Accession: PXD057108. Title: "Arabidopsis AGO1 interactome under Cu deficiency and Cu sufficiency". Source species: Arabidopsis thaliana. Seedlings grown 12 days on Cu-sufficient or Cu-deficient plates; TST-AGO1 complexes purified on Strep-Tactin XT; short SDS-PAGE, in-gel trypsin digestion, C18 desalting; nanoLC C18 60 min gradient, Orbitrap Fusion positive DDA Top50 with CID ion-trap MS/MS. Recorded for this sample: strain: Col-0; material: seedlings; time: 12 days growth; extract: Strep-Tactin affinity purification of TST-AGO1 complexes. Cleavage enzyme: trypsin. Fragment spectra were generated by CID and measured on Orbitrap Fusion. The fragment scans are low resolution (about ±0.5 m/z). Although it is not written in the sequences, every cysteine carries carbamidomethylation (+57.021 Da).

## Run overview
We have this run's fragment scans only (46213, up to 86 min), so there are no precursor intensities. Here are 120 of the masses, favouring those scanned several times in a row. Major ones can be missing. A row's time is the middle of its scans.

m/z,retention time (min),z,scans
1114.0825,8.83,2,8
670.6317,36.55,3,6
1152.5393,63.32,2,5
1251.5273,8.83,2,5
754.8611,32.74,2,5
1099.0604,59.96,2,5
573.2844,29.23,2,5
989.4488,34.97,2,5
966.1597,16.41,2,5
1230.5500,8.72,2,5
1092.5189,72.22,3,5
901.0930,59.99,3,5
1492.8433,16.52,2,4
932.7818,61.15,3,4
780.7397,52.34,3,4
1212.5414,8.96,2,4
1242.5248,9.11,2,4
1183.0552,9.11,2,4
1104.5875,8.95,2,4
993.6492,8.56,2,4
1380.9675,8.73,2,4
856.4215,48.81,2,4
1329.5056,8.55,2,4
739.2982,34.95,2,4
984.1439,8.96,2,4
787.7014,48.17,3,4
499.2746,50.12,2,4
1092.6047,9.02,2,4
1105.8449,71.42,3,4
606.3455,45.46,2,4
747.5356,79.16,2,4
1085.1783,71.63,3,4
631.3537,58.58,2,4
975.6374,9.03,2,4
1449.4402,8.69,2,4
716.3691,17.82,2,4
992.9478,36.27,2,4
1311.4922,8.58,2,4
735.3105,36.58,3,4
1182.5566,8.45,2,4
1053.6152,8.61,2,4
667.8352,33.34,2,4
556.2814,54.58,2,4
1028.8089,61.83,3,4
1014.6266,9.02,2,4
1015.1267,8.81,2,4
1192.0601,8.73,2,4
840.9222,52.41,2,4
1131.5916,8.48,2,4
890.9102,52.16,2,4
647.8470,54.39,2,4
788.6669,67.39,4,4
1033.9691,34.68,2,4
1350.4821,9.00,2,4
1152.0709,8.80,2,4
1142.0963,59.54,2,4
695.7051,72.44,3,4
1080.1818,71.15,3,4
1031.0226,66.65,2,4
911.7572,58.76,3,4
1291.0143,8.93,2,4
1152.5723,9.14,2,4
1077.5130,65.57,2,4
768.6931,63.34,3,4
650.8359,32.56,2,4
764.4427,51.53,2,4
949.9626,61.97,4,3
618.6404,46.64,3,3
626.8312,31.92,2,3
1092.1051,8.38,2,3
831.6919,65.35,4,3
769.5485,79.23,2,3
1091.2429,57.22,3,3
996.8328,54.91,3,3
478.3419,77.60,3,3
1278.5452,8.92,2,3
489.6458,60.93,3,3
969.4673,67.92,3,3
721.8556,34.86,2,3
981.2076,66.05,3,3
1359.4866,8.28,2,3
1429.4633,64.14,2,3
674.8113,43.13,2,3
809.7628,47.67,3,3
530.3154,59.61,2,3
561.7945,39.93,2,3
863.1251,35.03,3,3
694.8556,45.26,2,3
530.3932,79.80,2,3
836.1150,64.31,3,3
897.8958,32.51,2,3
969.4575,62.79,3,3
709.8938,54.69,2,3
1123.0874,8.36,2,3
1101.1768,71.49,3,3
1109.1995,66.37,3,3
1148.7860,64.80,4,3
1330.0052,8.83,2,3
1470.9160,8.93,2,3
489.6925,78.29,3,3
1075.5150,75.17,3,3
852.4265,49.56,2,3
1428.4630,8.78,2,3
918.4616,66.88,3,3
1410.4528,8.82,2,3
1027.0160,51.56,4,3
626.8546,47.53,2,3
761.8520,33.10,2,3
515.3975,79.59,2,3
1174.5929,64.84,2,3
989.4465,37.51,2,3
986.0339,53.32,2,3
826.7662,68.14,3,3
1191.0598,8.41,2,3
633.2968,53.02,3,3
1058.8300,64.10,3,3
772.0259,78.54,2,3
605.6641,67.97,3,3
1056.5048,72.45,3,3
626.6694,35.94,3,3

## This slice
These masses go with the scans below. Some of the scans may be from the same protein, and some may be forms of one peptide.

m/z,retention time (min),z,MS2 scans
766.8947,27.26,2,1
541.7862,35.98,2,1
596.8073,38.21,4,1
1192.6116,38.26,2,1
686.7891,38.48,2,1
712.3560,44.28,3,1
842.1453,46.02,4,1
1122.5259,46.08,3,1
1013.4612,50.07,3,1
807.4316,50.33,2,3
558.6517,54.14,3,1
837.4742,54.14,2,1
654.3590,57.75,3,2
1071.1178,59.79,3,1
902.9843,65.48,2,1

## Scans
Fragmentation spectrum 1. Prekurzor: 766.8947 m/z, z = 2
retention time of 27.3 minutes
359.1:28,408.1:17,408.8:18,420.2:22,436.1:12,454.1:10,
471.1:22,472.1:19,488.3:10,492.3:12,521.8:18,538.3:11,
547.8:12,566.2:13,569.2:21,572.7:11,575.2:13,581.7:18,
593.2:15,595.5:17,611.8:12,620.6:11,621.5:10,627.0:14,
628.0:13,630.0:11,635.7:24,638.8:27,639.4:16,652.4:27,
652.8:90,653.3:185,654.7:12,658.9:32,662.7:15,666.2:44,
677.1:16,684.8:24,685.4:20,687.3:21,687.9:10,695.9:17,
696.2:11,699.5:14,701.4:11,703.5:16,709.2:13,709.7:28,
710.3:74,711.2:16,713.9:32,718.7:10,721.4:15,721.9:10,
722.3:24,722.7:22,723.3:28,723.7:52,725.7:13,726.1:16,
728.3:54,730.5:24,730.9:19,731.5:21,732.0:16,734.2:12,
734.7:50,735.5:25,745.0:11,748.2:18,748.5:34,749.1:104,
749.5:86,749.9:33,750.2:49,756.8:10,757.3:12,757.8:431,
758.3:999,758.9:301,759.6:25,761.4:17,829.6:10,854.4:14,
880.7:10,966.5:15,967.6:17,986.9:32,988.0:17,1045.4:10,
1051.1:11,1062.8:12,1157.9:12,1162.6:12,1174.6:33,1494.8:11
Sequence: QQNPVHTQQLPDK
Estimated probability: 0.95
Competing matches: none found
From: Protein RAE1 (RAE1, Q38942)
Peak labels: 359.1 y3, 638.8 y11++, 687.3 b6-NH3, 710.3 y6-H2O, 711.2 y6-H2O isotope, 728.3 y6, 758.3 precursor-H2O++, 1174.6 b10

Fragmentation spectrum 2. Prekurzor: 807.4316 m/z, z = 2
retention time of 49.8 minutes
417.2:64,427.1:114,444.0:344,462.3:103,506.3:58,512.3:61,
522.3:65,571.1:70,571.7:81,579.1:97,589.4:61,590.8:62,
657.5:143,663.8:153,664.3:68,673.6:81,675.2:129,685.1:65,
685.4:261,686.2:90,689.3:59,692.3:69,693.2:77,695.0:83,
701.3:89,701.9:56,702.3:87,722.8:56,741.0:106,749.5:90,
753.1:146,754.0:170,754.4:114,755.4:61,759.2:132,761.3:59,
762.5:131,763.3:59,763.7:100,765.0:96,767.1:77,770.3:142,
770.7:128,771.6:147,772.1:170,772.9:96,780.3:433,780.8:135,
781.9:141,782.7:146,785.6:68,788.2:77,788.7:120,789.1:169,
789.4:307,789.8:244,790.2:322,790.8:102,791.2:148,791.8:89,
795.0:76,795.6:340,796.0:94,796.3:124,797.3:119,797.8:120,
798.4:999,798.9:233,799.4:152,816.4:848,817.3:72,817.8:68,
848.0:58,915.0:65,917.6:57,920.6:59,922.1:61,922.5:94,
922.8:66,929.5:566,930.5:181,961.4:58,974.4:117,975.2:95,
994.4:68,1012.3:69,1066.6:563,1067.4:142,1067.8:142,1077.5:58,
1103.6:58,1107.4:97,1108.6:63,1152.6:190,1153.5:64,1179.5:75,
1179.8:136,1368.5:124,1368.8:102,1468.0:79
Sequence: SSIFLHLPQESEVK
Estimated probability: 0.99
Competing matches: none found
From: Protein RAE1 (RAE1, Q38942)
Peak labels: 417.2 b4-H2O, 462.3 y4, 657.5 a6, 663.8 y11++, 685.4 b6, 686.2 b6 isotope, 701.3 y6-H2O, 816.4 y7, 817.3 y7 isotope, 929.5 y8, 930.5 y8 isotope, 1066.6 y9, 1067.4 y9 isotope, 1152.6 b10, 1153.5 b10 isotope, 1179.8 y10, 1368.8 b12

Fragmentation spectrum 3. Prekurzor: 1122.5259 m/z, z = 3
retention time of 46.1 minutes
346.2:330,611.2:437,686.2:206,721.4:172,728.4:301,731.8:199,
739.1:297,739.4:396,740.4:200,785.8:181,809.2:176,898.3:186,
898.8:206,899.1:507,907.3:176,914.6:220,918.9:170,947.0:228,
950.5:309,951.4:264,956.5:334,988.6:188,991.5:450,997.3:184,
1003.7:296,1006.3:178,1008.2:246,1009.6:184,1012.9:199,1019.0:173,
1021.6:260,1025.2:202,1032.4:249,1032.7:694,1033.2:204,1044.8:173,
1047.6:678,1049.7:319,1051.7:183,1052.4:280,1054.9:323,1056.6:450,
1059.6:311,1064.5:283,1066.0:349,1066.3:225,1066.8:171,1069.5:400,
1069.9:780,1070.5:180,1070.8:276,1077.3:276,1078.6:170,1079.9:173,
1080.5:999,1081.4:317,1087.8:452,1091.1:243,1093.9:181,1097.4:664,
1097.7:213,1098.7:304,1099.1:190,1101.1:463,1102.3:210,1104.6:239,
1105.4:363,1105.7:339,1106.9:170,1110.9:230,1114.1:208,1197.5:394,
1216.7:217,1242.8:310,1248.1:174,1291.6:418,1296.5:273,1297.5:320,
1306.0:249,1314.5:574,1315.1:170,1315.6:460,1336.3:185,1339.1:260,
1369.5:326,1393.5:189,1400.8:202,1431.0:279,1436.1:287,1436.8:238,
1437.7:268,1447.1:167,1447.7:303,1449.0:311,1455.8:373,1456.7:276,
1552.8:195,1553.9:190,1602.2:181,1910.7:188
Sequence: ASISHDQPVLCSAWKDDGTTVFSGGCDKQAK
Estimated probability: 0.90
Competing matches: none found
From: Protein RAE1 (RAE1, Q38942)
Peak labels: 346.2 y3, 611.2 b6, 721.4 b7-H2O, 728.4 y14++, 739.4 b7, 740.4 b7 isotope, 785.8 y15++, 898.3 b16++ or y17-H2O++, 947.0 b17-H2O++, 950.5 y9, 1032.4 y28+++, 1069.9 y29+++, 1079.9 y20++, 1097.4 y10, 1099.1 y30+++, 1297.5 y12, 1314.5 y24++, 1436.1 y26++, 1437.7 b27-H2O++ or y14-H2O, 1447.1 b27++, 1455.8 y14, 1456.7 y14 isotope, 1552.8 b14, 1553.9 b14 isotope, 1910.7 b17

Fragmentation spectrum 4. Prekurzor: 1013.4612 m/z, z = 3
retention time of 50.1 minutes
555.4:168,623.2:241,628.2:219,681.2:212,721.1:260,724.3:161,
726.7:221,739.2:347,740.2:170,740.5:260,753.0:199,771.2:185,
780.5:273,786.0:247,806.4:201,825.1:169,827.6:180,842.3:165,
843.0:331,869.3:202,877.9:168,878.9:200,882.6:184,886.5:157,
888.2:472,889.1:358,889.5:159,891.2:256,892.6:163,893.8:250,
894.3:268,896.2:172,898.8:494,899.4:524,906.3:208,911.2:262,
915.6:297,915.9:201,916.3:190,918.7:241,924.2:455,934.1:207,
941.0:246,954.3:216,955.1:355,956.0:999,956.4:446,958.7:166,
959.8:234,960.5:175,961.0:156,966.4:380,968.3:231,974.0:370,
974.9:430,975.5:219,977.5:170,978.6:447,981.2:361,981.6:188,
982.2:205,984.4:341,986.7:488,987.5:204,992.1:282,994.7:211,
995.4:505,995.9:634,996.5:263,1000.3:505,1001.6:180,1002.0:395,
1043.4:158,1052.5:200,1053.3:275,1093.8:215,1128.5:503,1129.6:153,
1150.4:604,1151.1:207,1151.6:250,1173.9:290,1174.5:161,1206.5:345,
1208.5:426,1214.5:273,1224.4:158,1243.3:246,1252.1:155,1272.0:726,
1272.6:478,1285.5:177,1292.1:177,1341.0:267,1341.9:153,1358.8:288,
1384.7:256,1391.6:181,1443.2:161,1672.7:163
Compared with scan 3, this peptide measures about 327.19 Da lighter. Recurring here: scan 3's b7. Shifted by that mass, divided by the ion's charge: that scan's y9 to 623.2 (y6 here), y14 to 1128.5 (y11 here), y20++ to 915.9 (y17++ here).
Sequence: ASISHDQPVLCSAWKDDGTTVFSGGCDK
Estimated probability: 0.99
Competing matches: none found
From: Protein RAE1 (RAE1, Q38942)
Peak labels: 623.2 y6, 739.2 b7, 740.2 b7 isotope, 869.3 y8, 898.8 b16++, 915.9 y17++, 956.0 b17++, 984.4 b18++, 995.9 y18++, 1052.5 y19++, 1128.5 y11, 1129.6 y11 isotope, 1150.4 y21++, 1208.5 b11 or b22++, 1214.5 y22++, 1252.1 b23++, 1272.0 y23++, 1672.7 y15

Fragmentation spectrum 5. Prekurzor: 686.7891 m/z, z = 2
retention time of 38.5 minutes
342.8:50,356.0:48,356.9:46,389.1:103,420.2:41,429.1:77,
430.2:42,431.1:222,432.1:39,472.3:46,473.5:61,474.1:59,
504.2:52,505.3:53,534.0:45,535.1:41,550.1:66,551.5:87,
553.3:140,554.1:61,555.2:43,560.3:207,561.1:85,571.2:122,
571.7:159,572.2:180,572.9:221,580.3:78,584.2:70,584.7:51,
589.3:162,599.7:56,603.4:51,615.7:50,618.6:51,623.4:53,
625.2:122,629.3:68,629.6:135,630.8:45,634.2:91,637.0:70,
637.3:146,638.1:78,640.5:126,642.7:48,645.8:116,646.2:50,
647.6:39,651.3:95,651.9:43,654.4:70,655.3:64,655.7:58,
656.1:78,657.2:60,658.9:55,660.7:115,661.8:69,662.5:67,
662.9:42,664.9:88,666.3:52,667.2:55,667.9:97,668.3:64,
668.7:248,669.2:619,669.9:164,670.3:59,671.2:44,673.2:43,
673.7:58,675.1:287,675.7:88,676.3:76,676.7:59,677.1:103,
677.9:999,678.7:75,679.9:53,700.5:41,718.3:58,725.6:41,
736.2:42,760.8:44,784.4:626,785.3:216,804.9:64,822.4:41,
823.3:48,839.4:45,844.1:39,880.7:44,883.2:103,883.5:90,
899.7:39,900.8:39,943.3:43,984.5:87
Sequence: DDGTTVFTGGCDK
Estimated probability: 0.99
Competing matches: none found
From: a variant or close relative of Protein RAE1 (RAE1, Q38942)
Peak labels: 389.1 b4, 571.2 b6-H2O, 589.3 b6, 629.6 y12++, 637.3 y6, 677.9 precursor-H2O++, 718.3 b7-H2O, 784.4 y7, 785.3 y7 isotope, 883.2 y8, 984.5 y9

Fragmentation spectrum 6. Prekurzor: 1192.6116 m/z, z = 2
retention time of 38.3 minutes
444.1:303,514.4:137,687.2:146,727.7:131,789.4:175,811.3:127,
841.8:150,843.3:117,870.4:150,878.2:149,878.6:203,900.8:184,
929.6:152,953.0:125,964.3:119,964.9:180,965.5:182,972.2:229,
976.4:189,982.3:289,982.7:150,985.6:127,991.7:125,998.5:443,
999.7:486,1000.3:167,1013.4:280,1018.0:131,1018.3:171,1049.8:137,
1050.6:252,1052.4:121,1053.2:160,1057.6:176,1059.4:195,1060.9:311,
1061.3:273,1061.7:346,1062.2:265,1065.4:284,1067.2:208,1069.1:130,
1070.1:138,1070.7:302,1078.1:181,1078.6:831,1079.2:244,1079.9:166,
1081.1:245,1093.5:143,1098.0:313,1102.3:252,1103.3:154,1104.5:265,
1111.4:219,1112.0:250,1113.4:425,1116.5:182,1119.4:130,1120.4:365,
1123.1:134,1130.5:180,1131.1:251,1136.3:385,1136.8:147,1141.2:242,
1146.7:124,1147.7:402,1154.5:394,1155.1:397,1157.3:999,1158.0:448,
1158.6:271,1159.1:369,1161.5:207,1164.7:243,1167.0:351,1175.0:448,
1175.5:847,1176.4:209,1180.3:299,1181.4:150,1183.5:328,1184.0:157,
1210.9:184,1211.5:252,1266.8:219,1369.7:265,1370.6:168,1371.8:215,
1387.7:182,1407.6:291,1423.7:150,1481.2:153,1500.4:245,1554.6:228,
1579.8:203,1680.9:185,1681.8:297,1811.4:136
Sequence: QQNPVHTQQLPDKCYTLSVK
Estimated probability: 0.90
Competing matches: none found
From: Protein RAE1 (RAE1, Q38942)
Peak labels: 870.4 y7, 998.5 y8, 1061.7 b9, 1113.4 y9, 1183.5 precursor-H2O++, 1210.9 y10, 1369.7 b12-NH3, 1370.6 b12-NH3 isotope, 1579.8 y13, 1680.9 y14

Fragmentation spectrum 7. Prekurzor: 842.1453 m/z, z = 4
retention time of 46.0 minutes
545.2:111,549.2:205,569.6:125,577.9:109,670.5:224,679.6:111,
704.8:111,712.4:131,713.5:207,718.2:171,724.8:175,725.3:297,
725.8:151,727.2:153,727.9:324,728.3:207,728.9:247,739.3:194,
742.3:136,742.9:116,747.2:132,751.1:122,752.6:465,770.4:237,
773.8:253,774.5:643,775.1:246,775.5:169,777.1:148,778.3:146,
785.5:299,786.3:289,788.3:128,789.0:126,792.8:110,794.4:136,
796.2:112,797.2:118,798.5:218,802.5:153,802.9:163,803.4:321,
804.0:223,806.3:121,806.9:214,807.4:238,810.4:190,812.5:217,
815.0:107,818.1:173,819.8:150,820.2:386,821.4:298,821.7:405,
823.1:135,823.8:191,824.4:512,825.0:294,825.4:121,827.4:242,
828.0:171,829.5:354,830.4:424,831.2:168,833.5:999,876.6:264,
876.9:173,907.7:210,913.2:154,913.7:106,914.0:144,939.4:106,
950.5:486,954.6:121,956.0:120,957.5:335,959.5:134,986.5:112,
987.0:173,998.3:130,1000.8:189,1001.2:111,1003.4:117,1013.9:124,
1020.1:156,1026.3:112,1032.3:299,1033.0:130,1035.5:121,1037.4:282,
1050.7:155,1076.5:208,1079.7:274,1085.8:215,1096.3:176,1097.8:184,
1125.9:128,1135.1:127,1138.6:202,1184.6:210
The same neutral mass as scan 3, in a different charge state and at about the same time. Shared peaks include that scan's b7, y9 and y20++.
Sequence: ASISHDQPVLCSAWKDDGTTVFSGGCDKQAK
Estimated probability: 0.99
Competing matches: none found
From: Protein RAE1 (RAE1, Q38942)
Peak labels: 739.3 b7, 806.3 y7, 950.5 y9, 956.0 b17++, 957.5 y26+++, 1079.7 y20++, 1085.8 b20++, 1135.1 b21++

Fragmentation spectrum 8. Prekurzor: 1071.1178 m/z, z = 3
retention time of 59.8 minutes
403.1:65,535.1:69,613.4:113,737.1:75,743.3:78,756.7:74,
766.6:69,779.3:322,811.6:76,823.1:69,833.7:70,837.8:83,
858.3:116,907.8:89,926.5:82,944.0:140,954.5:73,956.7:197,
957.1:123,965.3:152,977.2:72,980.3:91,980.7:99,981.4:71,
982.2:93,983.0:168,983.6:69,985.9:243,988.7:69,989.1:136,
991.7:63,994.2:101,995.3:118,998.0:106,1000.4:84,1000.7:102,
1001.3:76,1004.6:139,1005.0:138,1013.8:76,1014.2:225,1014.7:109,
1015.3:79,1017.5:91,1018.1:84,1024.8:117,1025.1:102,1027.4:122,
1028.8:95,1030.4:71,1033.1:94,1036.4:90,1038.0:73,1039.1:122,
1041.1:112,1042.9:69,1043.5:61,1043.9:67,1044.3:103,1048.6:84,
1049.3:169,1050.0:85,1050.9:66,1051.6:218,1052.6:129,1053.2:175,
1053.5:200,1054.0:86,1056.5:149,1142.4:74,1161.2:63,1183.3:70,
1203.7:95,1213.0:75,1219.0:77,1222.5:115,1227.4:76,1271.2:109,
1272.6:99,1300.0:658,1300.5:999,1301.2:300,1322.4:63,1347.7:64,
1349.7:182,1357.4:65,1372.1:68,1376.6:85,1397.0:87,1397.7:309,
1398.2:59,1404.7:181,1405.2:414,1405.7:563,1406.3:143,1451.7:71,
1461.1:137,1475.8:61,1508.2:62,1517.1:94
Sequence: CNQPIPCSSFNHDGSIYAYAACYDWSK
Estimated probability: 0.99
Competing matches: none found
From: Protein RAE1 (RAE1, Q38942)
Peak labels: 403.1 b3, 535.1 y4, 613.4 b5, 779.3 b13++, 858.3 y6, 907.8 b16++, 1000.4 y8, 1018.1 y26+++, 1024.8 b18++, 1027.4 b9-NH3, 1044.3 b9, 1300.0 y22++, 1397.7 y11, 1405.2 y24++

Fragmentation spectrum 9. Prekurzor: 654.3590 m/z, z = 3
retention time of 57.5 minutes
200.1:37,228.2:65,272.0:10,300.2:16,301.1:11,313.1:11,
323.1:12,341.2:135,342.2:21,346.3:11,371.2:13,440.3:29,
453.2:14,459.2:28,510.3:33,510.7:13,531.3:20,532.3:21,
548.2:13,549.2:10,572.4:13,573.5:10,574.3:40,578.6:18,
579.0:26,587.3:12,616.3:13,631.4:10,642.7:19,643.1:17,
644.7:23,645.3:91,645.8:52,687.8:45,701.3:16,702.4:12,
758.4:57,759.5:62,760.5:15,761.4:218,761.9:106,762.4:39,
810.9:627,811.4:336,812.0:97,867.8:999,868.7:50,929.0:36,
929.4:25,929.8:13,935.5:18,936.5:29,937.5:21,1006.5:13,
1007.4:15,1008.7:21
Sequence: NLIVFNLQNPQTEFKR
Estimated probability: 0.99
Competing matches: none found
From: Protein RAE1 (RAE1, Q38942)
Peak labels: 200.1 a2, 228.2 b2, 341.2 b3, 440.3 b4, 459.2 y11+++, 510.3 y8++, 574.3 y9++, 687.8 y11++, 761.4 y12++, 810.9 y13++, 867.8 y14++

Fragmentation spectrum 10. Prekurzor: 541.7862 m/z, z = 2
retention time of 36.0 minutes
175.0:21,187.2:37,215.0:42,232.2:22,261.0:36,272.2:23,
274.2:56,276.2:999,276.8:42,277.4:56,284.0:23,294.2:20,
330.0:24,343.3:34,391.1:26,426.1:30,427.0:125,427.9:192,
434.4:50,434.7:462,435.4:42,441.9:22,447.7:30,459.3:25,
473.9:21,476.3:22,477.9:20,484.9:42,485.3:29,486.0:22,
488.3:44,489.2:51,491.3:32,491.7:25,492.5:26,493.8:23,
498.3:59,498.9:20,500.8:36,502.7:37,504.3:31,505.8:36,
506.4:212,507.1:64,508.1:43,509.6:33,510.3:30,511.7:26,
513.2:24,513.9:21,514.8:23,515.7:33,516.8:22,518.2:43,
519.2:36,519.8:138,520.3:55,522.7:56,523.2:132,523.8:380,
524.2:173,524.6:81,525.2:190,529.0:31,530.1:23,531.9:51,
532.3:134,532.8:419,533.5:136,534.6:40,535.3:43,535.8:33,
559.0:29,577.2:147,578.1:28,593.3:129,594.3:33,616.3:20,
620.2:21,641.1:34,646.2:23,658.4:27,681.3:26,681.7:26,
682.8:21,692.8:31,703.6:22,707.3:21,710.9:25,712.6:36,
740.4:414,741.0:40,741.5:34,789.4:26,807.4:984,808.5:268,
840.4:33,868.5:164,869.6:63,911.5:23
Sequence: TLKYWDTR
Estimated probability: 0.99
Competing matches: none found
From: Protein RAE1 (RAE1, Q38942)
Peak labels: 175.0 y1, 187.2 a2, 276.2 y2, 343.3 b3, 434.7 y6++, 488.3 b4-H2O, 506.4 b4, 532.8 precursor-H2O++, 577.2 y4, 578.1 y4 isotope, 740.4 y5, 807.4 b6, 808.5 b6 isotope, 868.5 y6, 869.6 y6 isotope

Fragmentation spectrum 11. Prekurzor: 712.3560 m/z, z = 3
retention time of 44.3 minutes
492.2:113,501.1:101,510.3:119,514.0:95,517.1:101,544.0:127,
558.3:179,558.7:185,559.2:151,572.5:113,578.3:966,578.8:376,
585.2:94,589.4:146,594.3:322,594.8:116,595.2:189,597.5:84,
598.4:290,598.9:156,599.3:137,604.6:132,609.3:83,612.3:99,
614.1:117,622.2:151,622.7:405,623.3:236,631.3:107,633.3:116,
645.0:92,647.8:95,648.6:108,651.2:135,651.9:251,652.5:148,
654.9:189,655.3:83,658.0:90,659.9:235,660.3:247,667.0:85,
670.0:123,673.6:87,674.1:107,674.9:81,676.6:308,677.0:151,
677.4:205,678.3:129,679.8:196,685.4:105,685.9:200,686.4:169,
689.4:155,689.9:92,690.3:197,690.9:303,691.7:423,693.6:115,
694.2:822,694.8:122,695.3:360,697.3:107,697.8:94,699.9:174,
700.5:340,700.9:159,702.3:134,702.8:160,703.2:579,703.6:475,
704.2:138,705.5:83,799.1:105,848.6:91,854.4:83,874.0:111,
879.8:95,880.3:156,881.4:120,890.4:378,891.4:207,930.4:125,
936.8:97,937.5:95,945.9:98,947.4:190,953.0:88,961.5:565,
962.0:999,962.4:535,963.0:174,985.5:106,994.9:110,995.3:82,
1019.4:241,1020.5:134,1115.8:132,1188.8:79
Sequence: LVSQKFEDPAEGEDTLVEK picked at isotope +1
Estimated probability: 0.90
Competing matches: none found
From: V-type proton ATPase catalytic subunit A (VHA-A, O23654)
Peak labels: 510.3 y9++, 558.3 b10++, 589.4 y5, 594.3 y11++, 622.7 b11++, 890.4 y8, 891.4 y8 isotope, 947.4 b8, 961.5 y17++, 1019.4 y9, 1020.5 y9 isotope

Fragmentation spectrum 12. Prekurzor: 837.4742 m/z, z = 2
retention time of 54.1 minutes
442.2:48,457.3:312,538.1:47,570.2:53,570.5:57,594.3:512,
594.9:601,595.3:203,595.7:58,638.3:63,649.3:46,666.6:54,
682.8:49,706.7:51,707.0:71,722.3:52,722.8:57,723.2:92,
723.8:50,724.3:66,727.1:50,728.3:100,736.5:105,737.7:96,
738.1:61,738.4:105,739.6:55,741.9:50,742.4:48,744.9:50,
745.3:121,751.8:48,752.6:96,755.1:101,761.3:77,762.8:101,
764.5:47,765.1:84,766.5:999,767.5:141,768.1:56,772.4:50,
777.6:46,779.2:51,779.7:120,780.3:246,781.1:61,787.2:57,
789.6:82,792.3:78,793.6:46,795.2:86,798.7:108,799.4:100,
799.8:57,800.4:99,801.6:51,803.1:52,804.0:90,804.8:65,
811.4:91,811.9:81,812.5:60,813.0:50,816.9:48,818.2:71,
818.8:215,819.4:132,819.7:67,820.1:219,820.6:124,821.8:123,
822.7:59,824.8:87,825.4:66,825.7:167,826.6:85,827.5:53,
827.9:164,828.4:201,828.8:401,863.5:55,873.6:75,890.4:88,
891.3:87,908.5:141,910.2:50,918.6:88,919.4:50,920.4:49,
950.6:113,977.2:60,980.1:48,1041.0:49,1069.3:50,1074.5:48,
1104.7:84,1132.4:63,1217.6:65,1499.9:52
Sequence: FAFEQTAIPVIPGRK
Estimated probability: 0.99
Competing matches: none found
From: Proline--tRNA ligase, chloroplastic/mitochondrial (OVA6, Q9FYR6)
Peak labels: 457.3 y4, 570.5 y5, 766.5 y7, 767.5 y7 isotope, 828.8 precursor-H2O++, 890.4 b8-H2O, 908.5 b8, 950.6 y9, 1104.7 b10, 1217.6 b11

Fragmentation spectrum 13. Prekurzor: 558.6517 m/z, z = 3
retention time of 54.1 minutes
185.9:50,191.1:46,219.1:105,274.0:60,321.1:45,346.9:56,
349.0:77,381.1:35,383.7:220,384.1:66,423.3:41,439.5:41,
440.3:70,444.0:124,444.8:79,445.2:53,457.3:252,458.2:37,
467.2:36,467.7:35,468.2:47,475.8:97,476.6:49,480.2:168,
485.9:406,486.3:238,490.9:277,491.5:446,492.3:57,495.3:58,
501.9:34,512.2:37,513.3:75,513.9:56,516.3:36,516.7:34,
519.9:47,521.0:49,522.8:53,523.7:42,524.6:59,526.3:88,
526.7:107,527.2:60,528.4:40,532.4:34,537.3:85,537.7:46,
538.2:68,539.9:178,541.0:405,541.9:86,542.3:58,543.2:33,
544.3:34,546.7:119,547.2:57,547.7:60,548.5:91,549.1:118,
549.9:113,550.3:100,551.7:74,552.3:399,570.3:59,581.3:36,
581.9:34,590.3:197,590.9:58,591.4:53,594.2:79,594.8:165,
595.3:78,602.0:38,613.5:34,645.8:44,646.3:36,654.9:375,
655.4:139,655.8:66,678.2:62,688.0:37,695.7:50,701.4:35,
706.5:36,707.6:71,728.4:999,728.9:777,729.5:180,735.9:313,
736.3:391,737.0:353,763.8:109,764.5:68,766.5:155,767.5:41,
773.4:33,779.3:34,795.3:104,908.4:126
The same neutral mass as scan 12, at another charge and at about the same time. The peaks in common include scan 12's b8, y4, y5 and y7.
Sequence: FAFEQTAIPVIPGRK
Estimated probability: 0.99
Competing matches: none found
From: Proline--tRNA ligase, chloroplastic/mitochondrial (OVA6, Q9FYR6)
Peak labels: 219.1 b2, 383.7 y7++, 457.3 y4, 458.2 y4 isotope, 475.8 y9++, 486.3 y13+++, 495.3 b4, 526.7 y10++, 552.3 y5-H2O, 570.3 y5, 590.3 y11++, 654.9 y12++, 728.4 y13++, 763.8 y14++, 766.5 y7, 767.5 y7 isotope, 795.3 b7, 908.4 b8

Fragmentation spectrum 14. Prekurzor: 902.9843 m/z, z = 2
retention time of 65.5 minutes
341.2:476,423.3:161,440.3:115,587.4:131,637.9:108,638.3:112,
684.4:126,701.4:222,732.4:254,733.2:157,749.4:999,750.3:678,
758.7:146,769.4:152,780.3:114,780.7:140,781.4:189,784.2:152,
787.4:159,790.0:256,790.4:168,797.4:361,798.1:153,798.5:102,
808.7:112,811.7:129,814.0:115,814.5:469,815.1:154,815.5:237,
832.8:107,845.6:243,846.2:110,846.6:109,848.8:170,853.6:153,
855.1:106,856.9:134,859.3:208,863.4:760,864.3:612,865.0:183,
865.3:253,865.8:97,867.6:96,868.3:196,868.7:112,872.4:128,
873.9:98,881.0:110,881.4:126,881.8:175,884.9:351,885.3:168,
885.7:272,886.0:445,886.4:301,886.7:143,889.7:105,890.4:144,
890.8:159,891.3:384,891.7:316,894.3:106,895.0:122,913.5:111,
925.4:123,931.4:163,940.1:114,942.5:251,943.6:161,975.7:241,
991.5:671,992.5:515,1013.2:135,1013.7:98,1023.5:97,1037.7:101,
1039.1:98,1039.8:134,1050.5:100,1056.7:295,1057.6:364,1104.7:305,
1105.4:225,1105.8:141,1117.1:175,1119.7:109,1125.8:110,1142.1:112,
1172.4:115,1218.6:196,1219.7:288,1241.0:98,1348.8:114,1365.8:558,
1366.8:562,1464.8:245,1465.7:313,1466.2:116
Sequence: NLIVFNLQNPQTEFK
Estimated probability: 0.99
Competing matches: none found
From: Protein RAE1 (RAE1, Q38942)
Peak labels: 341.2 b3, 423.3 y3 or b4-NH3, 440.3 b4, 587.4 b5, 684.4 b6-NH3, 701.4 b6, 732.4 y6-NH3, 749.4 y6, 814.5 b7, 846.2 y14++, 863.4 y7, 942.5 b8, 943.6 b8 isotope, 991.5 y8, 992.5 y8 isotope, 1056.7 b9, 1104.7 y9, 1218.6 y10, 1365.8 y11, 1366.8 y11 isotope, 1464.8 y12

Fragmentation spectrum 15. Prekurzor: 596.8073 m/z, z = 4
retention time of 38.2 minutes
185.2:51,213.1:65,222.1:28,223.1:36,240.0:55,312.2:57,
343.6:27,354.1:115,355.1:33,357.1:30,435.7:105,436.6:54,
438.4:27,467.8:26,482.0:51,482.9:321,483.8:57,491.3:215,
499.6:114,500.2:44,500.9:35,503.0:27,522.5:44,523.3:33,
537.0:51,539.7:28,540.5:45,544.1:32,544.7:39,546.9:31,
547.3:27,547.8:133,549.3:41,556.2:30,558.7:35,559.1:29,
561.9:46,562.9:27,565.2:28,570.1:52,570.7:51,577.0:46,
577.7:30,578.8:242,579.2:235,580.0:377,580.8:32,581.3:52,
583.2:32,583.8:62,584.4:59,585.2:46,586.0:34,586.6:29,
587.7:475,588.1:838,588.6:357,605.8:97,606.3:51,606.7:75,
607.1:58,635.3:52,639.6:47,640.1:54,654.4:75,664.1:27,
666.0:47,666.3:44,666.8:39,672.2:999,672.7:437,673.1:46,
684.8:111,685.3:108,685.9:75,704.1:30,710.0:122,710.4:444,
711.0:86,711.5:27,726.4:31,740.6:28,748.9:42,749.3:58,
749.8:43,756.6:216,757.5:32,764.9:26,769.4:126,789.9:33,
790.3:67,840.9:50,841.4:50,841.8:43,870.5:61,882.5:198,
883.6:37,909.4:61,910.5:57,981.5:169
Sequence: QQNPVHTQQLPDKCYTLSVK
Estimated probability: 0.99
Competing matches: none found
From: Protein RAE1 (RAE1, Q38942)
Peak labels: 354.1 b3-NH3, 355.1 b3-NH3 isotope, 435.7 y7++, 499.6 y8++ or b13-H2O+++, 547.3 y5, 578.8 b10-H2O++, 588.1 b10++, 605.8 y10++, 672.2 y17+++, 684.8 b12-H2O++ or b17+++, 710.4 y6, 870.5 y7, 981.5 y8-NH3

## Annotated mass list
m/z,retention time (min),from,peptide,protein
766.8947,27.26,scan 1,QQNPVHTQQLPDK,RAE1
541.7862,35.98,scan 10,TLKYWDTR,RAE1
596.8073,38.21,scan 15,QQNPVHTQQLPDKCYTLSVK,RAE1
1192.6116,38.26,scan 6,QQNPVHTQQLPDKCYTLSVK,RAE1
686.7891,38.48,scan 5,DDGTTVFTGGCDK,a variant or close relative of RAE1
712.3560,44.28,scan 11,LVSQKFEDPAEGEDTLVEK picked at isotope +1,VHA-A
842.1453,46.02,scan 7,ASISHDQPVLCSAWKDDGTTVFSGGCDKQAK,RAE1
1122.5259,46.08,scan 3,ASISHDQPVLCSAWKDDGTTVFSGGCDKQAK,RAE1
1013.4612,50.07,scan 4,ASISHDQPVLCSAWKDDGTTVFSGGCDK,RAE1
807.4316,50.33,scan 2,SSIFLHLPQESEVK,RAE1
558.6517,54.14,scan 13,FAFEQTAIPVIPGRK,OVA6
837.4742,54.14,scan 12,FAFEQTAIPVIPGRK,OVA6
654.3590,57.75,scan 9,NLIVFNLQNPQTEFKR,RAE1
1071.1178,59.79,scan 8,CNQPIPCSSFNHDGSIYAYAACYDWSK,RAE1
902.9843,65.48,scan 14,NLIVFNLQNPQTEFK,RAE1

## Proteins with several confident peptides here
- Scans 1, 2, 3, 4, 5, 6, 7, 8, 9, 10, 14 and 15: 10 peptides of Protein RAE1 (RAE1, Q38942) or of its close relatives.